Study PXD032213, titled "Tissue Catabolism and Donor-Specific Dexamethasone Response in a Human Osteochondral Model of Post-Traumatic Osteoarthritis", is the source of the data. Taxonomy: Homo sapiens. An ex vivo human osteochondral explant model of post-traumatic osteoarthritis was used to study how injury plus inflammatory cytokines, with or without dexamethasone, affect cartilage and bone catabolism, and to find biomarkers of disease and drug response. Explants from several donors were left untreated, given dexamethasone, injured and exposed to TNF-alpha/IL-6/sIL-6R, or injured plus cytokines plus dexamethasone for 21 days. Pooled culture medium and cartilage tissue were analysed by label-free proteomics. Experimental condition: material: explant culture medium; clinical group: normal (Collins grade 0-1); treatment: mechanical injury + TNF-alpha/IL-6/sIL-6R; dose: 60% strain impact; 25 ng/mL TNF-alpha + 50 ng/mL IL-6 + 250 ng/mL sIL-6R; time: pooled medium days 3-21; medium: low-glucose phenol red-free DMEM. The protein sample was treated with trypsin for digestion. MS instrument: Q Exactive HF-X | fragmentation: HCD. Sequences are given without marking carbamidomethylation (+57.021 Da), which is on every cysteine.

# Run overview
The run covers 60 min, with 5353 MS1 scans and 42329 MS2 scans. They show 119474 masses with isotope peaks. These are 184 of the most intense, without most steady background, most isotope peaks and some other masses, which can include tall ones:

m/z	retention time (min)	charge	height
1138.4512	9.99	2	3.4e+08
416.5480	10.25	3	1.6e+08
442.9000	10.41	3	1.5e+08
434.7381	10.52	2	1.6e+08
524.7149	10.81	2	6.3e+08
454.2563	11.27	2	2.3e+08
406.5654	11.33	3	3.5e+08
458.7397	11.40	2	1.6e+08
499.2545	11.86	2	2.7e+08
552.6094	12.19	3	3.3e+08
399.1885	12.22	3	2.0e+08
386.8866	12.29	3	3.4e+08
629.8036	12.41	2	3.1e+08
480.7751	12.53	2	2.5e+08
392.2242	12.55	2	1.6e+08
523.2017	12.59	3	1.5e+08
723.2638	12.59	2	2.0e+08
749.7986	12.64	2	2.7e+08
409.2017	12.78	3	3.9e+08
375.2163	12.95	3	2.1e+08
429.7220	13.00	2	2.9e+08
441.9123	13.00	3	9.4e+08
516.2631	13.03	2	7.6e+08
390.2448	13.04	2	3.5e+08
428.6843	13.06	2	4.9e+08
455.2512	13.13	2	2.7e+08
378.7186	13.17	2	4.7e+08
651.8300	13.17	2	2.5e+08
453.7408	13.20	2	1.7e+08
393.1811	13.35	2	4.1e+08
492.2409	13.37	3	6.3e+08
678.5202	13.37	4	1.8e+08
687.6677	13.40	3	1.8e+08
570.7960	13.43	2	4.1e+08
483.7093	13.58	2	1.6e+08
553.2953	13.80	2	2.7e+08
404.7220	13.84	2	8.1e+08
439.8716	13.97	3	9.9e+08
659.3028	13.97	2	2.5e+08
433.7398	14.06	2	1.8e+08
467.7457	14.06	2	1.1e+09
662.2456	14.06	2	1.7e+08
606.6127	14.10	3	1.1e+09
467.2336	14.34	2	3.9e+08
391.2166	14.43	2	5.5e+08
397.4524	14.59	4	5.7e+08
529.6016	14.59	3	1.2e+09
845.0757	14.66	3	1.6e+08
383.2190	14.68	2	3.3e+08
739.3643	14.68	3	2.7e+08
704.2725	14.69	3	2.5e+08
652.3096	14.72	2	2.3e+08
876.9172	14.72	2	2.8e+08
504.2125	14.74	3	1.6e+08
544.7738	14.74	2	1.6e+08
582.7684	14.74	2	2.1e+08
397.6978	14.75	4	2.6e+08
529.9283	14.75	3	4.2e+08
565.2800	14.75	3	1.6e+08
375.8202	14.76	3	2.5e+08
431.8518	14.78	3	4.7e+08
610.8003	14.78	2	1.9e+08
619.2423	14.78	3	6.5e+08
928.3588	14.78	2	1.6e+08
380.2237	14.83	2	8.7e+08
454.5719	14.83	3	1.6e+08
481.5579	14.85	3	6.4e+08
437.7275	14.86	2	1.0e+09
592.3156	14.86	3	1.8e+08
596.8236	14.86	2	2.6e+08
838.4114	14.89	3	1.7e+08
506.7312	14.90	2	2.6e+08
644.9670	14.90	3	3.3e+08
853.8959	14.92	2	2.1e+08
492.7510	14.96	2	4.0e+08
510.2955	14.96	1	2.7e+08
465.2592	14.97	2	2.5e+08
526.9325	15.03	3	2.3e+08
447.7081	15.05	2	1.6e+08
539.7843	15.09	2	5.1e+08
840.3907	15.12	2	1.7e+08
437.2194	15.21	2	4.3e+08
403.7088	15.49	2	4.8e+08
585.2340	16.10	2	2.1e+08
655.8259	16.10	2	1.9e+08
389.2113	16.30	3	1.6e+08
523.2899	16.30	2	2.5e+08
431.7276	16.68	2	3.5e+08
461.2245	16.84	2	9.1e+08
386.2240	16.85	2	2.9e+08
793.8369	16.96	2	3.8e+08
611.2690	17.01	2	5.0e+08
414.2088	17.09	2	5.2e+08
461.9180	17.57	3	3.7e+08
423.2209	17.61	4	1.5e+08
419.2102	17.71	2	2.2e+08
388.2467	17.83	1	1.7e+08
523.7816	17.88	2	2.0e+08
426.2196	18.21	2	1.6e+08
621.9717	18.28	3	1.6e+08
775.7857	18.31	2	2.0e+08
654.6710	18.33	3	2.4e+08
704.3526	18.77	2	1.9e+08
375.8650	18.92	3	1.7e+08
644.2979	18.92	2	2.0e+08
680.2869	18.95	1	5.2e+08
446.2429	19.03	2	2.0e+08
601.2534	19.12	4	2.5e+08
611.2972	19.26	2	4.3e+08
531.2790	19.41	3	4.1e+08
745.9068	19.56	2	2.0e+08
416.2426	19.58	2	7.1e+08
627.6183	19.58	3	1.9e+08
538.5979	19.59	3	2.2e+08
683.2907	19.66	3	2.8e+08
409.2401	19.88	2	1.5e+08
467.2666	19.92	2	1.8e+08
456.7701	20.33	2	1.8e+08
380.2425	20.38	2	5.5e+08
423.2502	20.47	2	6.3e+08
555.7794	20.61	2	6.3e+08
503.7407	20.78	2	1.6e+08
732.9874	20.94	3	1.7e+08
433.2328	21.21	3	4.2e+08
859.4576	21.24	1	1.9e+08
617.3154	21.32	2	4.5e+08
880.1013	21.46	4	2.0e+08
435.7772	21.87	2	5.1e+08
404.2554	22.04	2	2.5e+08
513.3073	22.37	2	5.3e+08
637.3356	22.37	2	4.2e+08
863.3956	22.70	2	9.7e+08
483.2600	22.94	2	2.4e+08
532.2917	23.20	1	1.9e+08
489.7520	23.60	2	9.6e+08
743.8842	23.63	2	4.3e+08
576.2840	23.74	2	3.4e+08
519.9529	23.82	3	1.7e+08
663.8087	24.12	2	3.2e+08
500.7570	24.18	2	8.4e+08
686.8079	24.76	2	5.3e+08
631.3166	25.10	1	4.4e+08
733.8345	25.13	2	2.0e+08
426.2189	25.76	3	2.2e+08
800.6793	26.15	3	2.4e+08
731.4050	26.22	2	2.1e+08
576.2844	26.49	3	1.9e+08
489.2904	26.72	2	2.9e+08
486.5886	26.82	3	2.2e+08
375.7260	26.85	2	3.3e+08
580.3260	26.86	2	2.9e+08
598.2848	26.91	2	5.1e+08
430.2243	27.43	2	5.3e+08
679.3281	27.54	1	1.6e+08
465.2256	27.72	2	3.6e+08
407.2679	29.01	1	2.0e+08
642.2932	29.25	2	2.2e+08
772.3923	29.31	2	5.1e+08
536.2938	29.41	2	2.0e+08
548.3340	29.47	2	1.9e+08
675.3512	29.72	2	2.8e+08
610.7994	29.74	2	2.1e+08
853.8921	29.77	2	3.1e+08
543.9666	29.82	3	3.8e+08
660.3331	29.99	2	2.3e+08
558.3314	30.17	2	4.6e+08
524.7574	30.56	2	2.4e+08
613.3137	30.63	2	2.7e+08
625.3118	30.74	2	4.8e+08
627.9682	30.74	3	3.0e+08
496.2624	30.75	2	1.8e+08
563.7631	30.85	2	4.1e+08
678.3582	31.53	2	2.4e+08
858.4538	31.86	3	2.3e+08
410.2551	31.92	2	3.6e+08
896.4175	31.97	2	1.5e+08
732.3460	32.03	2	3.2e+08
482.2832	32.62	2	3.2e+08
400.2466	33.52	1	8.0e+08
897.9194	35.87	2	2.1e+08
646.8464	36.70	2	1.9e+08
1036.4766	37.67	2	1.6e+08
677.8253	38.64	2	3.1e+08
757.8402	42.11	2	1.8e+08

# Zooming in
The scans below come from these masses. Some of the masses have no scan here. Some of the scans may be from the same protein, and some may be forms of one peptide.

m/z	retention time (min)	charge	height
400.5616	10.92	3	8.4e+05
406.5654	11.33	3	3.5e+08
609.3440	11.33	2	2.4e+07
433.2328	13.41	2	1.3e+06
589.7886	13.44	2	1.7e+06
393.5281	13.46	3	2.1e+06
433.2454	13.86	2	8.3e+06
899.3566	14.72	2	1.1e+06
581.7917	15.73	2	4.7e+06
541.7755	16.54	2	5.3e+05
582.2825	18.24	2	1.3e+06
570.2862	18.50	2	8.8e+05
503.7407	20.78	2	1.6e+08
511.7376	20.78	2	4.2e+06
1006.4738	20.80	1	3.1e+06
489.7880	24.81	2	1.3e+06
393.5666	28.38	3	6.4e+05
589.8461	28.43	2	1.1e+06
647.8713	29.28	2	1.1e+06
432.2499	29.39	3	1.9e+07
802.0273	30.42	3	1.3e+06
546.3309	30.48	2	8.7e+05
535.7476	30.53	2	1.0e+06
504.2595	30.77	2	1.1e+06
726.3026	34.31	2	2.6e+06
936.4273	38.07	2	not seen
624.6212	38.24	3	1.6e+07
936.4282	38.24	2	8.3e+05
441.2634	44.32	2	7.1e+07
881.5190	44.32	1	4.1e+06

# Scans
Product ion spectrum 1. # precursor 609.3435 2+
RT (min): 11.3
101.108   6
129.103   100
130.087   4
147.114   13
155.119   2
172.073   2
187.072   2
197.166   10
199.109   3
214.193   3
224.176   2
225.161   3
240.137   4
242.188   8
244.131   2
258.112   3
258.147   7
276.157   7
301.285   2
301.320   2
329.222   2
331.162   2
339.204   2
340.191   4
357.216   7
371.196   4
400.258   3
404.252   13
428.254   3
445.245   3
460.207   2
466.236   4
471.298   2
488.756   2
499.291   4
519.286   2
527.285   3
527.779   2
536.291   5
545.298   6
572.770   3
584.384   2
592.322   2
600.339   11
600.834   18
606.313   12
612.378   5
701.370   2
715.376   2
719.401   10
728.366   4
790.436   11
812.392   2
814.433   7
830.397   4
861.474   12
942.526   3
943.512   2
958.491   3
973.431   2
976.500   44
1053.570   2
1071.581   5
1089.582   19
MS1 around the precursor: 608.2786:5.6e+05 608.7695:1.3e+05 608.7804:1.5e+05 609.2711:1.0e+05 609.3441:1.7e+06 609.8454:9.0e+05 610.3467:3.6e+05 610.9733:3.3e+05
Assignments: 147.114 y1+ | 276.157 y2+ | 404.252 y3+ | 519.286 y4+ | 606.313 y5+ | 719.401 y6+ | 790.436 y7+ | 861.474 y8+ | 976.500 y9+ | 488.756 y9++ | 1089.582 y10+ | 545.298 y10++ | 242.188 b2+ | 357.216 b3+ | 428.254 b4+ | 499.291 b5+ | 612.378 b6+ | 814.433 b8+ | 942.526 b9+ | 1071.581 b10+ | 536.291 b10++ | 129.103 y1-H2O+ | 130.087 y1-NH3+ | 258.147 y2-H2O+ | 958.491 y9-H2O+ | 224.176 b2-H2O+ | 225.161 b2-NH3+ | 339.204 b3-H2O+ | 340.191 b3-NH3+ | 1053.570 b10-H2O+ | 527.285 b10-H2O++ | 527.779 b10-NH3++ | 101.108 a1+ | 214.193 a2+ | 329.222 a3+ | 400.258 a4+ | 471.298 a5+ | 584.384 a6+ | 600.339 precursor-H2O++ | 600.834 precursor-NH3++ | 187.072 int(DA) | 244.131 int(DK) | 258.112 int(DAA) | 331.162 int(SDK) | 371.196 int(IDAA) | 460.207 int(SDKE)
Proposed peptides:
  KIDAAISDKEK	99%
Protein: Stromelysin-1 (MMP3, P08254)

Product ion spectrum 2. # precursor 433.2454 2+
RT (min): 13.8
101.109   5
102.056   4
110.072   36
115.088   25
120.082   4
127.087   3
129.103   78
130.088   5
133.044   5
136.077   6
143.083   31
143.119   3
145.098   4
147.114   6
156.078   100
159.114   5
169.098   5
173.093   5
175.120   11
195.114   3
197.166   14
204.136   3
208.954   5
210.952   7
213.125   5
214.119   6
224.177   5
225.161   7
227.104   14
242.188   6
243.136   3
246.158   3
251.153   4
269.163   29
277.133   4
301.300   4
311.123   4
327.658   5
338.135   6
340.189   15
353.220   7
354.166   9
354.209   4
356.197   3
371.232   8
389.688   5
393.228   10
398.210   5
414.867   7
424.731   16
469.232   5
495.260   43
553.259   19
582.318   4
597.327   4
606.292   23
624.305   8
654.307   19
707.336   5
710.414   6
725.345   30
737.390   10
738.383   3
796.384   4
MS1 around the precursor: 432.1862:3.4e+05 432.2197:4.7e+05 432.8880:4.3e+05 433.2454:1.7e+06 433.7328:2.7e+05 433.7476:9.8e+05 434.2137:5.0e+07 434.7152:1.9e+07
Assignments: 156.078 y1+ | 269.163 y2+ | 398.210 y3+ | 495.260 y4+ | 624.305 y5+ | 737.390 y6+ | 242.188 b2+ | 371.232 b3+ | 597.327 b5+ | 710.414 b6+ | 251.153 y2-H2O+ | 606.292 y5-H2O+ | 224.177 b2-H2O+ | 225.161 b2-NH3+ | 353.220 b3-H2O+ | 354.209 b3-NH3+ | 101.109 a1+ | 424.731 precursor-NH3++ | 227.104 int(EP) | 243.136 int(LE) | 340.189 int(LEP) | 469.232 int(LEPE) | 102.056 imm(E) | 110.072 imm(H)
Proposed peptides:
  KLEPELH	99%
Protein: Stromelysin-1 (MMP3, P08254)

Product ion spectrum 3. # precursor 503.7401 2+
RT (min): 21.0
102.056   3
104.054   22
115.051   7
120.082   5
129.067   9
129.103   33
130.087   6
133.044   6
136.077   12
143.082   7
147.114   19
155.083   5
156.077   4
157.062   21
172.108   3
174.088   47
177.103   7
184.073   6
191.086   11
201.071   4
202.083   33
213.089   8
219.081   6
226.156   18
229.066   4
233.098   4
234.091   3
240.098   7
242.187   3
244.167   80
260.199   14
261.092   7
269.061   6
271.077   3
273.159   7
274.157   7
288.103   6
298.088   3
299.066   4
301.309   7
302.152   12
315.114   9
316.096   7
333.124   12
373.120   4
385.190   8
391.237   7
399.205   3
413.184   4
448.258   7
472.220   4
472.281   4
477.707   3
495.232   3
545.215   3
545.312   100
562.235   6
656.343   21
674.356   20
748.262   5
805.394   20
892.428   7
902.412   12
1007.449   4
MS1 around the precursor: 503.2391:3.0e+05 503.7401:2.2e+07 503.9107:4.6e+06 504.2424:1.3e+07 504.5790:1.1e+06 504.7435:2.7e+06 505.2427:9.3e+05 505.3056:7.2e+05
Assignments: 147.114 y1+ | 244.167 y2+ | 391.237 y3+ | 448.258 y4+ | 545.312 y5+ | 273.159 y5++ | 674.356 y6+ | 805.394 y7+ | 892.428 y8+ | 202.083 b2+ | 333.124 b3+ | 129.103 y1-H2O+ | 130.087 y1-NH3+ | 226.156 y2-H2O+ | 656.343 y6-H2O+ | 184.073 b2-H2O+ | 315.114 b3-H2O+ | 316.096 b3-NH3+ | 174.088 a2+ | 155.083 int(PG) | 191.086 int(SM-CO) | 201.071 int(SM-H2O) | 219.081 int(SM) | 233.098 int(ME-CO) | 261.092 int(ME) | 302.152 int(PGF) | 399.205 int(PGFP) | 102.056 imm(E) | 104.054 imm(M) | 120.082 imm(F)
Proposed peptides:
  NSMEPGFPK	99%
Protein: Stromelysin-1 (MMP3, P08254)

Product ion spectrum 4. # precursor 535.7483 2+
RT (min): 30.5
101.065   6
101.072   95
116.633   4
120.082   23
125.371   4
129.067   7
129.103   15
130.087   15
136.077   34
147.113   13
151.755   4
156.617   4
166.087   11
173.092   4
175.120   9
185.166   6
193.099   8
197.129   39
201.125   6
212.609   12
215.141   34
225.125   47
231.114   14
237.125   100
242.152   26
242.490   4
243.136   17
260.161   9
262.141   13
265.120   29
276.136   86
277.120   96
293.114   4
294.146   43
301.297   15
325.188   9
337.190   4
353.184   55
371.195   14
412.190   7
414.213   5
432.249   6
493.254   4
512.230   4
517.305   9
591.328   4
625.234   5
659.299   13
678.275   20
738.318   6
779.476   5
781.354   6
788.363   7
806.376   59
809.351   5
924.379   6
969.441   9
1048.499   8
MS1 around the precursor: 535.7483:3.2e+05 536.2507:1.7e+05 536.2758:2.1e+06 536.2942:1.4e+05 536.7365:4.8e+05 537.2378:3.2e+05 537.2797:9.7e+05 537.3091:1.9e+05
Assignments: 147.113 y1+ | 262.141 y2+ | 512.230 y4+ | 659.299 y5+ | 806.376 y6+ | 969.441 y7+ | 265.120 b2+ | 412.190 b3+ | 809.351 b6+ | 924.379 b7+ | 129.103 y1-H2O+ | 130.087 y1-NH3+ | 788.363 y6-H2O+ | 237.125 a2+ | 781.354 a6+ | 120.082 imm(F) | 136.077 imm(Y)
Proposed peptides:
  TYFFVEDK, carrying a sodium ion in place of a proton (+21.982 Da) at an undetermined site	90%
Protein: Stromelysin-1 (MMP3, P08254)

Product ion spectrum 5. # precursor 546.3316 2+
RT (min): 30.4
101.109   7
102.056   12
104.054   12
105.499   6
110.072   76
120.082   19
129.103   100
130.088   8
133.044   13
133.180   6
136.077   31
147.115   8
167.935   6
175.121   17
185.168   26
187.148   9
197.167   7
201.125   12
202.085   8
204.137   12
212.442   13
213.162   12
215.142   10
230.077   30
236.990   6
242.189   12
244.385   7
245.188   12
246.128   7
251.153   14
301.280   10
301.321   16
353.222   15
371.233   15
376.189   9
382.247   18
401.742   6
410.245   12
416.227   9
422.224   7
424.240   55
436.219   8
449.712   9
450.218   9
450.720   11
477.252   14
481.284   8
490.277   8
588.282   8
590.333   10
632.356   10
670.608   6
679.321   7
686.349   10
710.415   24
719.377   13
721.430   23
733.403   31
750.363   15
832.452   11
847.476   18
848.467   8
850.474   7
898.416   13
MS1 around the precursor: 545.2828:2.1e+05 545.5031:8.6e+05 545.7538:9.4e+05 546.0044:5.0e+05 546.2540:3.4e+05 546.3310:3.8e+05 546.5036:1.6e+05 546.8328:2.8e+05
Compared with scan 2, the neutral mass is about 226.17 Da heavier. Shared peaks include that scan's b2+, b3+ and b6+. Shifted by that mass: that scan's y1+ to 382.247 (y3+ here), y4+ to 721.430 (y6+ here), y5+ to 850.474 (y7+ here).
Assignments: 245.188 y2+ | 382.247 y3+ | 721.430 y6+ | 850.474 y7+ | 242.189 b2+ | 371.233 b3+ | 710.415 b6+ | 847.476 b7+ | 424.240 b7++ | 353.222 b3-H2O+ | 101.109 a1+ | 477.252 int(PELH) | 590.333 int(PELHL) | 102.056 imm(E) | 110.072 imm(H)
Proposed peptides:
  KLEPELHLI	95%
Protein: Stromelysin-1 (MMP3, P08254)

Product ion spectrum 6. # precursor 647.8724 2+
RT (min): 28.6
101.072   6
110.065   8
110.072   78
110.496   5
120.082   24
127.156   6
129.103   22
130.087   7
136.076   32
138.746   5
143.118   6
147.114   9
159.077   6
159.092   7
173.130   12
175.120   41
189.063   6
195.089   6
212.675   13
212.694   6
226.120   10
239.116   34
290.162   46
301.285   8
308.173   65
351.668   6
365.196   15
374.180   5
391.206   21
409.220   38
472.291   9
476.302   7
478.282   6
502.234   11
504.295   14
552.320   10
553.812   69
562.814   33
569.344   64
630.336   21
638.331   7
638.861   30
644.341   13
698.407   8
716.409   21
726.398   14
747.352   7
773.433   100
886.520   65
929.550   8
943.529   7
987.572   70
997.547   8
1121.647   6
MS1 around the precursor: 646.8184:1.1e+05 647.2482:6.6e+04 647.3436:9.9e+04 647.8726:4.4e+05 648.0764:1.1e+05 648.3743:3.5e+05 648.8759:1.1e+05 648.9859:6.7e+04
Assignments: 175.120 y1+ | 472.291 y4+ | 569.344 y5+ | 716.409 y6+ | 773.433 y7+ | 886.520 y8+ | 987.572 y9+ | 562.814 y10++ | 308.173 b3+ | 409.220 b4+ | 290.162 b6++ | 726.398 b7+ | 552.320 y5-NH3+ | 698.407 y6-H2O+ | 553.812 y10-H2O++ | 391.206 b4-H2O+ | 504.295 b5-H2O+ | 143.118 a2+ | 638.861 precursor-H2O++ | 239.116 int(HT) | 110.072 imm(H) | 120.082 imm(F)
Proposed peptides:
  GIHTLGFPPTVR	99%
Protein: Stromelysin-1 (MMP3, P08254)

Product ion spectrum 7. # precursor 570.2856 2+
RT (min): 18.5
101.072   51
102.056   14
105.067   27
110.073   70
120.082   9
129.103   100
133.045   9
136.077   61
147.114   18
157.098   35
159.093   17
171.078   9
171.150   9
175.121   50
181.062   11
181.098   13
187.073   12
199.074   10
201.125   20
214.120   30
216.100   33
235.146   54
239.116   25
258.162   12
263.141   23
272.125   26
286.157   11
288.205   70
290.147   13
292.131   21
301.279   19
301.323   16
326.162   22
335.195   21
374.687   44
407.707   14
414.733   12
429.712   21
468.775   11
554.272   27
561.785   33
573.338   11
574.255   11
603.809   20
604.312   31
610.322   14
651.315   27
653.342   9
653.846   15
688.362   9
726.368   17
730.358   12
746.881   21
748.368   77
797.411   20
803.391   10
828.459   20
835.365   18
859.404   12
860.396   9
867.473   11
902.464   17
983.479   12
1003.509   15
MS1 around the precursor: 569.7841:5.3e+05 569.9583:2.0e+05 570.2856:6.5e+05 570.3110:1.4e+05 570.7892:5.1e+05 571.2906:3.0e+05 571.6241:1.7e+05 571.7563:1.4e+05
Assignments: 147.114 y1+ | 335.195 y3+ | 726.368 y6+ | 797.411 y7+ | 983.479 y9+ | 157.098 b2+ | 272.125 b3+ | 129.103 a2+ | 102.056 imm(E) | 136.077 imm(Y)
Proposed peptides:
  GVDAAYEVTSK	75%
  something else	25%
Protein: Stromelysin-1 (MMP3, P08254), if the peptide is right

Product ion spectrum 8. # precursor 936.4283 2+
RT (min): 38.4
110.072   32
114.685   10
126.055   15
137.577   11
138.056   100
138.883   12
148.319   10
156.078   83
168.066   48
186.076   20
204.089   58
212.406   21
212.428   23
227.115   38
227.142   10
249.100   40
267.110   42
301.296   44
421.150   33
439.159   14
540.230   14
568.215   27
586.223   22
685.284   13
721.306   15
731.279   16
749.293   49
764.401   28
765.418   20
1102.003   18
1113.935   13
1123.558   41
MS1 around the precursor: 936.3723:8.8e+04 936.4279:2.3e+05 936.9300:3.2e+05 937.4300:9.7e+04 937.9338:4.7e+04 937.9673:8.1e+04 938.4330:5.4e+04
Assignments: 156.078 y1+ | 227.115 y2+ | 764.401 y8+ | 1123.558 y11+ | 267.110 b2+ | 439.159 b4+ | 586.223 b5+ | 749.293 b6+ | 249.100 b2-H2O+ | 421.150 b4-H2O+ | 568.215 b5-H2O+ | 731.279 b6-H2O+ | 110.072 imm(H)
Proposed peptides:
  EHGDFYPFDGPGNVLAH	90%
Protein: Stromelysin-1 (MMP3, P08254)

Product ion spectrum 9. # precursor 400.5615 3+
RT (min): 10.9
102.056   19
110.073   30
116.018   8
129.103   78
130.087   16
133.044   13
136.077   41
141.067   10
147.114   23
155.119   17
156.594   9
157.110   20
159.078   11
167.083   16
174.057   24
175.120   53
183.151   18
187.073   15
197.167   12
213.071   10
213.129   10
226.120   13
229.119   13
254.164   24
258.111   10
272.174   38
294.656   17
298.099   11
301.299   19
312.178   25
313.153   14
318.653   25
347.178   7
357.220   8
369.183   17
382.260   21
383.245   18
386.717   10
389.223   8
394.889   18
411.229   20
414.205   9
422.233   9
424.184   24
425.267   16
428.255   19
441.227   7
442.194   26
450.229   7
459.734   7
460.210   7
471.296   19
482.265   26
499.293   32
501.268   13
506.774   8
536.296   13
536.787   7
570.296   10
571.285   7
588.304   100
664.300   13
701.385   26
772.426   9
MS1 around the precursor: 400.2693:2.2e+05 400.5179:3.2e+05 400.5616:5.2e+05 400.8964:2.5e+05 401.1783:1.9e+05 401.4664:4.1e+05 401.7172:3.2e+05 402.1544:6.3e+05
Assignments: 147.114 y1+ | 501.268 y4+ | 588.304 y5+ | 294.656 y5++ | 701.385 y6+ | 772.426 y7+ | 386.717 y7++ | 422.233 y8++ | 536.296 y10++ | 357.220 b3+ | 428.255 b4+ | 499.293 b5+ | 129.103 y1-H2O+ | 130.087 y1-NH3+ | 570.296 y5-H2O+ | 571.285 y5-NH3+ | 411.229 b4-NH3+ | 482.265 b5-NH3+ | 471.296 a5+ | 394.889 precursor-NH3+++ | 258.111 int(DAA) | 313.153 int(SD[Dehydrated]K) | 369.183 int(AISD[Dehydrated]) | 442.194 int(SD[Dehydrated]KE) | 102.056 imm(E)
Proposed peptides:
  KIDAAISD[Dehydrated]KEK	45%
  KIDAAISDKE[Dehydrated]K	35%
  KIDAAIS[Dehydrated]DKEK	5%
The fragments leave the site open.
Protein: Stromelysin-1 (MMP3, P08254)

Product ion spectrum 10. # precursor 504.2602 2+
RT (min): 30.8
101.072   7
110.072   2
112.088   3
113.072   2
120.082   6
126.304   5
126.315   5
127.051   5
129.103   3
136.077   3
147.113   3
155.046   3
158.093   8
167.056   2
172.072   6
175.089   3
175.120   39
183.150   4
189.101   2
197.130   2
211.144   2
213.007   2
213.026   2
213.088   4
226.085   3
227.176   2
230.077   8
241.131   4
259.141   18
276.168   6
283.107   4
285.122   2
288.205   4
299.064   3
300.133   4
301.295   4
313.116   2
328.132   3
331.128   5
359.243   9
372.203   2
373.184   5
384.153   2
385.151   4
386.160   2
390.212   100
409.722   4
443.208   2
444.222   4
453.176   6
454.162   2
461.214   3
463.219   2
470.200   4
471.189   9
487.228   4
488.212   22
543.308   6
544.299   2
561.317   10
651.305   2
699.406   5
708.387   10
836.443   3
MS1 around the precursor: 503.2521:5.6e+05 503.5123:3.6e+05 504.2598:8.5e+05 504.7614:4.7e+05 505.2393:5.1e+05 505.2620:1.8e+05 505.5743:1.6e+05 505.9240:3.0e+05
Assignments: 175.120 y1+ | 288.205 y2+ | 359.243 y3+ | 561.317 y4+ | 708.387 y5+ | 836.443 y6+ | 172.072 b2+ | 300.133 b3+ | 158.093 y1-NH3+ | 543.308 y4-H2O+ | 155.046 b2-NH3+ | 283.107 b3-NH3+ | 101.072 imm(Q) | 112.088 imm(R-NH3) | 120.082 imm(F)
Proposed peptides:
  GNQFW[Oxidation]AIR	90%
Protein: Stromelysin-1 (MMP3, P08254)

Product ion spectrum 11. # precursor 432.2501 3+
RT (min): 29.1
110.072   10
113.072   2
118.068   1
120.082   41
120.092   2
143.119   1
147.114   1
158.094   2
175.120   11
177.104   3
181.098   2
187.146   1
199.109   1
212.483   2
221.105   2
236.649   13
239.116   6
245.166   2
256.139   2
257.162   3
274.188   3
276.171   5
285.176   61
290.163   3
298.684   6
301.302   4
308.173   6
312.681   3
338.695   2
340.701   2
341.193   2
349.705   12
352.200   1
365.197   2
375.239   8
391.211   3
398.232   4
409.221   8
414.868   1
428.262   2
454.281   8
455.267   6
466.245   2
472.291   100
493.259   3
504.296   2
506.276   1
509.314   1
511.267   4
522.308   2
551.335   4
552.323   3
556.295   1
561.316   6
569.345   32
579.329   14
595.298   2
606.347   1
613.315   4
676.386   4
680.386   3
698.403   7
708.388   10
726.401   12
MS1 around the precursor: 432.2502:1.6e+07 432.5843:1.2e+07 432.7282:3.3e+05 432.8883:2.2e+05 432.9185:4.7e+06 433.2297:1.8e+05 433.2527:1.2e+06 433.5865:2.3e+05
Same neutral mass as scan 6, in a different charge state and at about the same time. Recurring here: scan 6's b3+, b4+, b6++, b7+, y1+, y4+ and y5+.
Assignments: 175.120 y1+ | 274.188 y2+ | 375.239 y3+ | 472.291 y4+ | 236.649 y4++ | 569.345 y5+ | 285.176 y5++ | 308.173 b3+ | 409.221 b4+ | 522.308 b5+ | 579.329 b6+ | 290.163 b6++ | 726.401 b7+ | 158.094 y1-NH3+ | 257.162 y2-NH3+ | 454.281 y4-H2O+ | 455.267 y4-NH3+ | 551.335 y5-H2O+ | 552.323 y5-NH3+ | 276.171 y5-H2O++ | 698.403 y6-H2O+ | 349.705 y6-H2O++ | 391.211 b4-H2O+ | 504.296 b5-H2O+ | 561.316 b6-H2O+ | 708.388 b7-H2O+ | 143.119 a2+ | 181.098 int(PT-H2O) | 199.109 int(PT) | 221.105 int(HT-H2O) | 239.116 int(HT) | 352.200 int(IHT) | 110.072 imm(H) | 120.082 imm(F)
Proposed peptides:
  GIHTLGFPPTVR	99%
Protein: Stromelysin-1 (MMP3, P08254)

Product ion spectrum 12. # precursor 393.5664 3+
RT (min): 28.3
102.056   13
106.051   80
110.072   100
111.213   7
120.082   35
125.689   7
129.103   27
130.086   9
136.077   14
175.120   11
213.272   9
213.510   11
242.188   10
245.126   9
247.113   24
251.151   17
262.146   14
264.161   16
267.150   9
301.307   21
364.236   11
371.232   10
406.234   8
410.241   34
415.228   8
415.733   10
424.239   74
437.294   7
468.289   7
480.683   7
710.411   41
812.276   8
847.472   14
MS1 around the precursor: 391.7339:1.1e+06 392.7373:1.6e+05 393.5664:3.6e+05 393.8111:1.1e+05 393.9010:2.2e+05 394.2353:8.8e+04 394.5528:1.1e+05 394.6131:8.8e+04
Relative to scan 5, this peptide measures about 87.03 Da heavier. Shared peaks include scan 5's b2+, b3+, b6+, b7+ and b7++.
Assignments: 106.051 y1+ | 242.188 b2+ | 371.232 b3+ | 468.289 b4+ | 710.411 b6+ | 847.472 b7+ | 424.239 b7++ | 415.228 b7-H2O++ | 415.733 b7-NH3++ | 251.151 int(LH) | 364.236 int(LHL) | 102.056 imm(E) | 110.072 imm(H)
Proposed peptides:
  KLEPELHLIS	99%
Protein: Stromelysin-1 (MMP3, P08254)

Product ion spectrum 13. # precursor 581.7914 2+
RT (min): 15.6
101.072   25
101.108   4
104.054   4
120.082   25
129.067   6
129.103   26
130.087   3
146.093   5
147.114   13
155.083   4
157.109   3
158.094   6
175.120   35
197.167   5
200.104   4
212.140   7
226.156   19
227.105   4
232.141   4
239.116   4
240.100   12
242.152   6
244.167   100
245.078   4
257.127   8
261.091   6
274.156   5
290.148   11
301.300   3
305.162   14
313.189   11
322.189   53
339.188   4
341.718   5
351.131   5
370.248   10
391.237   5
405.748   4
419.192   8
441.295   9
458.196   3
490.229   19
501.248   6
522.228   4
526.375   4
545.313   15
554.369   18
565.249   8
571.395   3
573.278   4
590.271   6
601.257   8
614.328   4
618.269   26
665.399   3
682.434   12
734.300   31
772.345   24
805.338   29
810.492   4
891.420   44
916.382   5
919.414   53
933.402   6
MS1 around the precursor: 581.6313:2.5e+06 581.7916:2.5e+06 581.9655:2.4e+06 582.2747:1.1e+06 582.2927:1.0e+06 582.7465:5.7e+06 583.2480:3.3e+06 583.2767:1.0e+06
Compared with scan 3, this peptide measures about 156.10 Da heavier. Shared peaks include that scan's y1+, y2+, y3+ and y5+.
Assignments: 147.114 y1+ | 244.167 y2+ | 391.237 y3+ | 545.313 y5+ | 618.269 b5+ | 772.345 b7+ | 919.414 b8+ | 129.103 y1-H2O+ | 130.087 y1-NH3+ | 226.156 y2-H2O+ | 891.420 a8+ | 573.278 precursor-NH3++ | 101.108 imm(K) | 104.054 imm(M) | 120.082 imm(F)
Proposed peptides:
  RNSMEPGFPK	90%
Protein: Stromelysin-1 (MMP3, P08254)

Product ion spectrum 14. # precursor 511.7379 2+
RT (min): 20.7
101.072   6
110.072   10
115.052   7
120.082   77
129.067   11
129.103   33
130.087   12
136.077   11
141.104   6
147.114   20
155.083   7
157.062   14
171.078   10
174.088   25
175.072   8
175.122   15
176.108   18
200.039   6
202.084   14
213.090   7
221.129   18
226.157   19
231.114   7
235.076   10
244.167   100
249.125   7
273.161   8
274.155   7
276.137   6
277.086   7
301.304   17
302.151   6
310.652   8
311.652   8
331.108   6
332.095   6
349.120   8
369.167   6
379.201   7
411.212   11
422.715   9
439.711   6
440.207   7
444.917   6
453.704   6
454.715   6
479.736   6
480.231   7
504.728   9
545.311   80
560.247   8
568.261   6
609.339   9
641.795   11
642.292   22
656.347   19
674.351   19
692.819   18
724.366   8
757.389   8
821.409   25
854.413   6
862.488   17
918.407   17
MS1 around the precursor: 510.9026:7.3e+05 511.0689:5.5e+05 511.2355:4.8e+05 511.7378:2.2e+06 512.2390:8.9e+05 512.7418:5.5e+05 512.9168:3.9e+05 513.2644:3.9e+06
Compared with scan 3, the neutral mass is about 16.00 Da heavier. Recurring here: scan 3's b2+, y1+, y2+, y5+, y5++ and y6+. Moved by the same mass: that scan's b3+ to 349.120.
Assignments: 147.114 y1+ | 244.167 y2+ | 545.311 y5+ | 273.161 y5++ | 674.351 y6+ | 454.715 y8++ | 202.084 b2+ | 349.120 b3+ | 129.103 y1-H2O+ | 130.087 y1-NH3+ | 226.157 y2-H2O+ | 656.347 y6-H2O+ | 757.389 y7-CH4SO+ | 422.715 y8-CH4SO++ | 331.108 b3-H2O+ | 332.095 b3-NH3+ | 174.088 a2+ | 479.736 precursor-CH4SO++ | 155.083 int(PG) | 235.076 int(SM[Oxidation]) | 277.086 int(M[Oxidation]E) | 302.151 int(PGF) | 120.082 imm(F)
Proposed peptides:
  NSM[Oxidation]EPGFPK	99%
Protein: Stromelysin-1 (MMP3, P08254)

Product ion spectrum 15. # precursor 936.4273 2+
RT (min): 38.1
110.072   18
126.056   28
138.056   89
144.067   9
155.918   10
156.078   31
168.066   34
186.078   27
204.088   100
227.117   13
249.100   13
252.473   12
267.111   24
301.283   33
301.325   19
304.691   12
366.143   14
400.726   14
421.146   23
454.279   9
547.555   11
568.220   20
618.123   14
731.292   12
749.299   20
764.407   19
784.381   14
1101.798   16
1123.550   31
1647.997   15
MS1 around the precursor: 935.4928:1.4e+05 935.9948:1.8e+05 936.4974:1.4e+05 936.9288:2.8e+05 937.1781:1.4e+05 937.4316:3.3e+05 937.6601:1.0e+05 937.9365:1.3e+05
Same precursor as scan 8 and at about the same time. The peaks in common include scan 8's b2+, b6+, y1+, y2+, y8+ and y11+.
Assignments: 156.078 y1+ | 227.117 y2+ | 764.407 y8+ | 1123.550 y11+ | 267.111 b2+ | 749.299 b6+ | 249.100 b2-H2O+ | 421.146 b4-H2O+ | 568.220 b5-H2O+ | 731.292 b6-H2O+ | 110.072 imm(H)
Proposed peptides:
  EHGDFYPFDGPGNVLAH	90%
Protein: Stromelysin-1 (MMP3, P08254)

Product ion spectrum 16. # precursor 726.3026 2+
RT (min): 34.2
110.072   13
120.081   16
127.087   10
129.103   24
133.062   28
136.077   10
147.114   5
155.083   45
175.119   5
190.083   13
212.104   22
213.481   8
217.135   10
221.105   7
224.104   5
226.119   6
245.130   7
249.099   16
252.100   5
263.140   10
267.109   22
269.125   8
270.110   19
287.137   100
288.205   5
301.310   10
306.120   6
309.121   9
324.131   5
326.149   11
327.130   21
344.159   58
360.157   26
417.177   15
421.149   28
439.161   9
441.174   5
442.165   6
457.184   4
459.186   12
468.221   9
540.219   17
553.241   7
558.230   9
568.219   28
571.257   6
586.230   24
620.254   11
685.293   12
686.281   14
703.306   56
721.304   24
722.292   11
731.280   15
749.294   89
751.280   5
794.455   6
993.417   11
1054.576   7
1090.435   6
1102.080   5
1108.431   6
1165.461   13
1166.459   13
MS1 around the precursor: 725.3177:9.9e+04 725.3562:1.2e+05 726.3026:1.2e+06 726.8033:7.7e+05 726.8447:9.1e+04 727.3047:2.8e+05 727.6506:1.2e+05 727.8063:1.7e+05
Against scan 15, this peptide measures about 420.25 Da lighter. The peaks in common include scan 15's b2+ and b6+. Shifted by that mass: scan 15's y8+ to 344.159 (y4+ here), y11+ to 703.306 (y7+ here).
Assignments: 133.062 y1+ | 190.083 y2+ | 287.137 y3+ | 344.159 y4+ | 459.186 y5+ | 703.306 y7+ | 267.109 b2+ | 324.131 b3+ | 439.161 b4+ | 586.230 b5+ | 749.294 b6+ | 993.417 b8+ | 1108.431 b9+ | 1165.461 b10+ | 269.125 y3-H2O+ | 270.110 y3-NH3+ | 326.149 y4-H2O+ | 327.130 y4-NH3+ | 441.174 y5-H2O+ | 442.165 y5-NH3+ | 685.293 y7-H2O+ | 686.281 y7-NH3+ | 249.099 b2-H2O+ | 306.120 b3-H2O+ | 421.149 b4-H2O+ | 568.219 b5-H2O+ | 731.280 b6-H2O+ | 1090.435 b9-H2O+ | 558.230 a5+ | 127.087 int(GP-CO) | 155.083 int(GP) | 212.104 int(GPG) | 217.135 int(PF-CO) | 245.130 int(PF) | 360.157 int(PFD) | 417.177 int(PFDG) | 457.184 int(HGDF) | 571.257 int(PFDGPG) | 110.072 imm(H) | 120.081 imm(F) | 136.077 imm(Y) | 1166.459 b10+ isotope
Proposed peptides:
  EHGDFYPFDGPGN	99%
Protein: Stromelysin-1 (MMP3, P08254)

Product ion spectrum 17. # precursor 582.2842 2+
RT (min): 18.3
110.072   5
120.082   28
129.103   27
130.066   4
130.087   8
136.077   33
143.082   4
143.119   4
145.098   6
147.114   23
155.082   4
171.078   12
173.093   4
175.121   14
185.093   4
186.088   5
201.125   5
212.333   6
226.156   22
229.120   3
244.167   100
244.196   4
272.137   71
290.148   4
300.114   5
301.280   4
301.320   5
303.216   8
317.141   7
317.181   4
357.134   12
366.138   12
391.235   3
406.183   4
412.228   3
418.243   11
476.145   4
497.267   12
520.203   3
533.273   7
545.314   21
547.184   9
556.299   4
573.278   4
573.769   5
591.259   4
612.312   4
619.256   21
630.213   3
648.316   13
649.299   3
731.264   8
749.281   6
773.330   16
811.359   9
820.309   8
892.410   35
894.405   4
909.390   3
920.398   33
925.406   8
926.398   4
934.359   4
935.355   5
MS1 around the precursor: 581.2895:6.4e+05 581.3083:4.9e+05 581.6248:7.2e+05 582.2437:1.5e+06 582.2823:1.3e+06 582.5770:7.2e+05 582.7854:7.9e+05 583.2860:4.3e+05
Compared with scan 13, this peptide measures about 0.99 Da heavier. Recurring here: scan 13's y1+, y2+, y3+ and y5+. Moved by the same mass: that scan's b5+ to 619.256, b7+ to 773.330, b8+ to 920.398.
Assignments: 147.114 y1+ | 244.167 y2+ | 391.235 y3+ | 545.314 y5+ | 272.137 b2+ | 619.256 b5+ | 773.330 b7+ | 920.398 b8+ | 129.103 y1-H2O+ | 130.087 y1-NH3+ | 226.156 y2-H2O+ | 591.259 a5+ | 892.410 a8+ | 573.278 precursor-H2O++ | 573.769 precursor-NH3++ | 155.082 int(PG) | 120.082 imm(F)
Proposed peptides:
  RN[Deamidated]SMEPGFPK	98%
Protein: Stromelysin-1 (MMP3, P08254)

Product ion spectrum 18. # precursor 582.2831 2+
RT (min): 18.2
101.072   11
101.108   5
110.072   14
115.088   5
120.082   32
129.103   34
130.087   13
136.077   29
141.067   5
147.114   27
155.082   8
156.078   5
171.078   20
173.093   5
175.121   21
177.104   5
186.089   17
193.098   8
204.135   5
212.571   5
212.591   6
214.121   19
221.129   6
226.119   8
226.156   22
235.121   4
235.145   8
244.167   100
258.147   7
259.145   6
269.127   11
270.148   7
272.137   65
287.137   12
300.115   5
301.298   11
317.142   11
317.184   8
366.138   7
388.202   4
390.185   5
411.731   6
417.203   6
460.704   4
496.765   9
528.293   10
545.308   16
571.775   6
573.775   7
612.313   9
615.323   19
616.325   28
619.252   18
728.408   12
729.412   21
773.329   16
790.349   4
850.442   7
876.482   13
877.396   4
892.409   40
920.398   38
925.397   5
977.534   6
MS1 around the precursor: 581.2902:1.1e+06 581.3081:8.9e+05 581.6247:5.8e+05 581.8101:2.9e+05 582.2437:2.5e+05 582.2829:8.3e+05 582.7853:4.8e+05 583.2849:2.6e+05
The same precursor as scan 17 and at about the same time. Recurring here: scan 17's b2+, b5+, b7+, b8+, y1+, y2+ and y5+.
Assignments: 147.114 y1+ | 244.167 y2+ | 545.308 y5+ | 272.137 b2+ | 619.252 b5+ | 773.329 b7+ | 920.398 b8+ | 460.704 b8++ | 129.103 y1-H2O+ | 130.087 y1-NH3+ | 226.156 y2-H2O+ | 892.409 a8+ | 573.775 precursor-NH3++ | 155.082 int(PG) | 101.108 imm(K) | 120.082 imm(F)
Proposed peptides:
  RN[Deamidated]SMEPGFPK	90%
Protein: Stromelysin-1 (MMP3, P08254)

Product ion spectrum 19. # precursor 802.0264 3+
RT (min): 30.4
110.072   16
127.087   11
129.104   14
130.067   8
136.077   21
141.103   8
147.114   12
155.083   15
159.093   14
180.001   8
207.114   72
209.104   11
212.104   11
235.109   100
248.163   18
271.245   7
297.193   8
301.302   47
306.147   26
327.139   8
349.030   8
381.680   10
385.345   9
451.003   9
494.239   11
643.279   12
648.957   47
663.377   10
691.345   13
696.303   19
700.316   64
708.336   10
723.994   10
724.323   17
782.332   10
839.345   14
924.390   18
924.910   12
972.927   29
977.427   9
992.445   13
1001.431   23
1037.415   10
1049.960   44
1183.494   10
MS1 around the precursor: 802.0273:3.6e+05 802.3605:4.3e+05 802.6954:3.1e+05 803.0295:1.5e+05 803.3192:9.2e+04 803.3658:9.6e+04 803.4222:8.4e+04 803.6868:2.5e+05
Assignments: 147.114 y1+ | 248.163 y2+ | 691.345 y5+ | 1183.494 y9+ | 696.303 y11++ | 782.332 y13++ | 839.345 y14++ | 924.390 y16++ | 972.927 y17++ | 1001.431 y18++ | 1049.960 y19++ | 700.316 y19+++ | 723.994 y20+++ | 235.109 b2+ | 306.147 b3+ | 129.104 y1-H2O+ | 992.445 y18-H2O++ | 207.114 a2+ | 127.087 int(PG-CO) | 155.083 int(PG) | 209.104 int(AH) | 212.104 int(GPG) | 110.072 imm(H) | 136.077 imm(Y) | 159.093 imm(W) | 724.323 y20+++ isotope
Proposed peptides:
  AYAPGPGINGDAHFDDDEQWTK	99%
Protein: Stromelysin-1 (MMP3, P08254)

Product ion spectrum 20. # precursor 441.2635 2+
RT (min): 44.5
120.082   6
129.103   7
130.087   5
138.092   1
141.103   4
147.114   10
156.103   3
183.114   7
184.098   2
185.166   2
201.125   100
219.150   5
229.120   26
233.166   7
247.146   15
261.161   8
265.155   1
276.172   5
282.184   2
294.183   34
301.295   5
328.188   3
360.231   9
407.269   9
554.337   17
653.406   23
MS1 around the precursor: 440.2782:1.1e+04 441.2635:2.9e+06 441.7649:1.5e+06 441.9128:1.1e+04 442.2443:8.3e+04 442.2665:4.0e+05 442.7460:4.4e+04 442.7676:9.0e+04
Assignments: 147.114 y1+ | 294.183 y2+ | 407.269 y3+ | 554.337 y4+ | 653.406 y5+ | 229.120 b2+ | 328.188 b3+ | 129.103 y1-H2O+ | 130.087 y1-NH3+ | 276.172 y2-H2O+ | 201.125 a2+ | 219.150 int(VF-CO) | 233.166 int(FI-CO) | 247.146 int(VF) | 261.161 int(FI) | 360.231 int(LVF) | 120.082 imm(F)
Proposed peptides:
  DLVFIFK	99%
Protein: Stromelysin-1 (MMP3, P08254)

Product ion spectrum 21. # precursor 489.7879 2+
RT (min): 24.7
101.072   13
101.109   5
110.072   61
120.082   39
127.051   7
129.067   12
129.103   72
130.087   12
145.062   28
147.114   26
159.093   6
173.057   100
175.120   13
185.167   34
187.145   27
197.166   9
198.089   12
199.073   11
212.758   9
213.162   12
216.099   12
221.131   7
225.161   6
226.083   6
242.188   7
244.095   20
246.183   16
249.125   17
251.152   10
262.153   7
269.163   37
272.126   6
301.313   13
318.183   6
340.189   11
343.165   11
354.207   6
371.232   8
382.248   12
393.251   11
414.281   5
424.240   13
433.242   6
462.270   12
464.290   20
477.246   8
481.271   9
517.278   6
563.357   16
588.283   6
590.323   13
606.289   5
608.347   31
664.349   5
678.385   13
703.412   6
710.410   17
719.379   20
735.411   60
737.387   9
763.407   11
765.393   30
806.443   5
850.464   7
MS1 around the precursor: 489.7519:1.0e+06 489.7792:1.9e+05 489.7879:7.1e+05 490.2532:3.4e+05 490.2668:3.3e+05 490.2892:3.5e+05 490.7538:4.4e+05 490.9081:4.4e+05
Compared with scan 2, this peptide measures about 113.08 Da heavier. The peaks in common include that scan's b2+, b3+ and b6+. Moved by the same mass: that scan's y1+ to 269.163 (y2+ here), y2+ to 382.248 (y3+ here), y4+ to 608.347 (y5+ here), y5+ to 737.387 (y6+ here), y6+ to 850.464 (y7+ here).
Assignments: 269.163 y2+ | 382.248 y3+ | 608.347 y5+ | 737.387 y6+ | 850.464 y7+ | 242.188 b2+ | 371.232 b3+ | 710.410 b6+ | 424.240 b7++ | 251.152 y2-H2O+ | 719.379 y6-H2O+ | 225.161 b2-NH3+ | 354.207 b3-NH3+ | 101.109 a1+ | 481.271 precursor-NH3++ | 340.189 int(LEP) | 477.246 int(PELH) | 110.072 imm(H)
Proposed peptides:
  KLEPELHL	99%
Protein: Stromelysin-1 (MMP3, P08254)

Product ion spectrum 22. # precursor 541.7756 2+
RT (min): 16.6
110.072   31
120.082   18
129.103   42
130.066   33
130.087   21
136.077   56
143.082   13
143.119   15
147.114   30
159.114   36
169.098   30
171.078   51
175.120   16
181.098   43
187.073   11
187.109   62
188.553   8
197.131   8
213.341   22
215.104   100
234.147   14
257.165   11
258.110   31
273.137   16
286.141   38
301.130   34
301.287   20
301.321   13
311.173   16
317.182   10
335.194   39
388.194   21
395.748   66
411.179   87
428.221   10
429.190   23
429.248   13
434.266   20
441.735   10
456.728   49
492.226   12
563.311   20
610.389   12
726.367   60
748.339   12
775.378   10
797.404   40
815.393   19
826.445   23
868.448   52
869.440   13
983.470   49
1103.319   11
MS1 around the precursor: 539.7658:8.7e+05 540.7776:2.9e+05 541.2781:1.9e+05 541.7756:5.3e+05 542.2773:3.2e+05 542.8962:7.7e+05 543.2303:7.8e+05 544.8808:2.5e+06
Assignments: 147.114 y1+ | 234.147 y2+ | 335.194 y3+ | 434.266 y4+ | 563.311 y5+ | 726.367 y6+ | 797.404 y7+ | 868.448 y8+ | 983.470 y9+ | 215.104 b2+ | 286.141 b3+ | 748.339 b7+ | 129.103 y1-H2O+ | 130.087 y1-NH3+ | 317.182 y3-H2O+ | 187.109 a2+ | 143.082 int(AA) | 187.073 int(DA) | 258.110 int(DAA) | 136.077 imm(Y)
Proposed peptides:
  VDAAYEVTSK	99%
Protein: Stromelysin-1 (MMP3, P08254)

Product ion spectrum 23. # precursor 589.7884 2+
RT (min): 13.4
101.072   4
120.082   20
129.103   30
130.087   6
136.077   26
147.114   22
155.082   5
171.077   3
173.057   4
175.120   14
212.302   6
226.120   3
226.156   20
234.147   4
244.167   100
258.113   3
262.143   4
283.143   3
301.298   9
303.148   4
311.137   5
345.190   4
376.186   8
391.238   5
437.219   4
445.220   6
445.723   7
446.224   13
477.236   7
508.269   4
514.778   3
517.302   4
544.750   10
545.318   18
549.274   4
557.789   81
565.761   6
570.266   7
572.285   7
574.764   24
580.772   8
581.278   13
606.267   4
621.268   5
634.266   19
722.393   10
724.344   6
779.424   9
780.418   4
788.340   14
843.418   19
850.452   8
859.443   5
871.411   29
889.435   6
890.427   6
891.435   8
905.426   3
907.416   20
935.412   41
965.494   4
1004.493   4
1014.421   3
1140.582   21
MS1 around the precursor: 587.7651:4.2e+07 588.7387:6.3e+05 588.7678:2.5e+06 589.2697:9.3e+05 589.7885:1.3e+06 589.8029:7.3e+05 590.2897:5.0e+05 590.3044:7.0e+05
Against scan 13, this peptide measures about 15.99 Da heavier. The peaks in common include scan 13's y1+, y2+ and y3+. Moved by the same mass: scan 13's b5+ to 634.266, b7+ to 788.340, b8+ to 935.412.
Assignments: 147.114 y1+ | 244.167 y2+ | 391.238 y3+ | 634.266 b5+ | 788.340 b7+ | 935.412 b8+ | 129.103 y1-H2O+ | 130.087 y1-NH3+ | 226.156 y2-H2O+ | 570.266 b5-CH4SO+ | 724.344 b7-CH4SO+ | 871.411 b8-CH4SO+ | 606.267 a5+ | 907.416 a8+ | 557.789 precursor-CH4SO++ | 581.278 precursor-NH3++ | 120.082 imm(F)
Proposed peptides:
  RNSM[Oxidation]EPGFPK	90%
Protein: Stromelysin-1 (MMP3, P08254)

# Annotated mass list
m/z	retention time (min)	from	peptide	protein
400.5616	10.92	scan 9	KIDAAISD[Dehydrated]KEK (site uncertain)	MMP3
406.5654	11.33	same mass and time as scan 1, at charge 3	KIDAAISDKEK	MMP3
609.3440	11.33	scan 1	KIDAAISDKEK	MMP3
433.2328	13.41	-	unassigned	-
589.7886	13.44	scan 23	RNSM[Oxidation]EPGFPK	MMP3
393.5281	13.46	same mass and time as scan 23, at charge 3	RNSM[Oxidation]EPGFPK	MMP3
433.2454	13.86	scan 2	KLEPELH	MMP3
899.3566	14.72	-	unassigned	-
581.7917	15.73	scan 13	RNSMEPGFPK	MMP3
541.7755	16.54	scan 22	VDAAYEVTSK	MMP3
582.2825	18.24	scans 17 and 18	RN[Deamidated]SMEPGFPK	MMP3
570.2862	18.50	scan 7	GVDAAYEVTSK (uncertain)	MMP3, if the peptide is right
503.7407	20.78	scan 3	NSMEPGFPK	MMP3
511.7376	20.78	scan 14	NSM[Oxidation]EPGFPK	MMP3
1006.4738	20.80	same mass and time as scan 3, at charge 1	NSMEPGFPK	MMP3
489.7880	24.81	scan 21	KLEPELHL	MMP3
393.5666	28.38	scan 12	KLEPELHLIS	MMP3
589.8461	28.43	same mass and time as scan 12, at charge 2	KLEPELHLIS	MMP3
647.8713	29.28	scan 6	GIHTLGFPPTVR	MMP3
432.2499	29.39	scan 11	GIHTLGFPPTVR	MMP3
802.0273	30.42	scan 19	AYAPGPGINGDAHFDDDEQWTK	MMP3
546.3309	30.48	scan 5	KLEPELHLI	MMP3
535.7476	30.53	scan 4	TYFFVEDK, carrying a sodium ion in place of a proton (+21.982 Da) at an undetermined site	MMP3
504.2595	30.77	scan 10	GNQFW[Oxidation]AIR	MMP3
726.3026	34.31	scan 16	EHGDFYPFDGPGN	MMP3
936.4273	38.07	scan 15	EHGDFYPFDGPGNVLAH	MMP3
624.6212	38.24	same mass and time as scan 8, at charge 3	EHGDFYPFDGPGNVLAH	MMP3
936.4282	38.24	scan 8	EHGDFYPFDGPGNVLAH	MMP3
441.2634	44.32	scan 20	DLVFIFK	MMP3
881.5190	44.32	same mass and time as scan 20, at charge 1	DLVFIFK	MMP3

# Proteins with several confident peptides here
- Scans 1, 2, 3, 4, 5, 6, 8, 9, 10, 11, 12, 13, 14, 15, 16, 17, 18, 19, 20, 21, 22 and 23: 15 peptides of Stromelysin-1 (MMP3, P08254). These scans cover residues 167-205, 321-330, 340-364, 375-397, 400-407 and 415-424 of its 477 residues. Scan 7 may belong here too.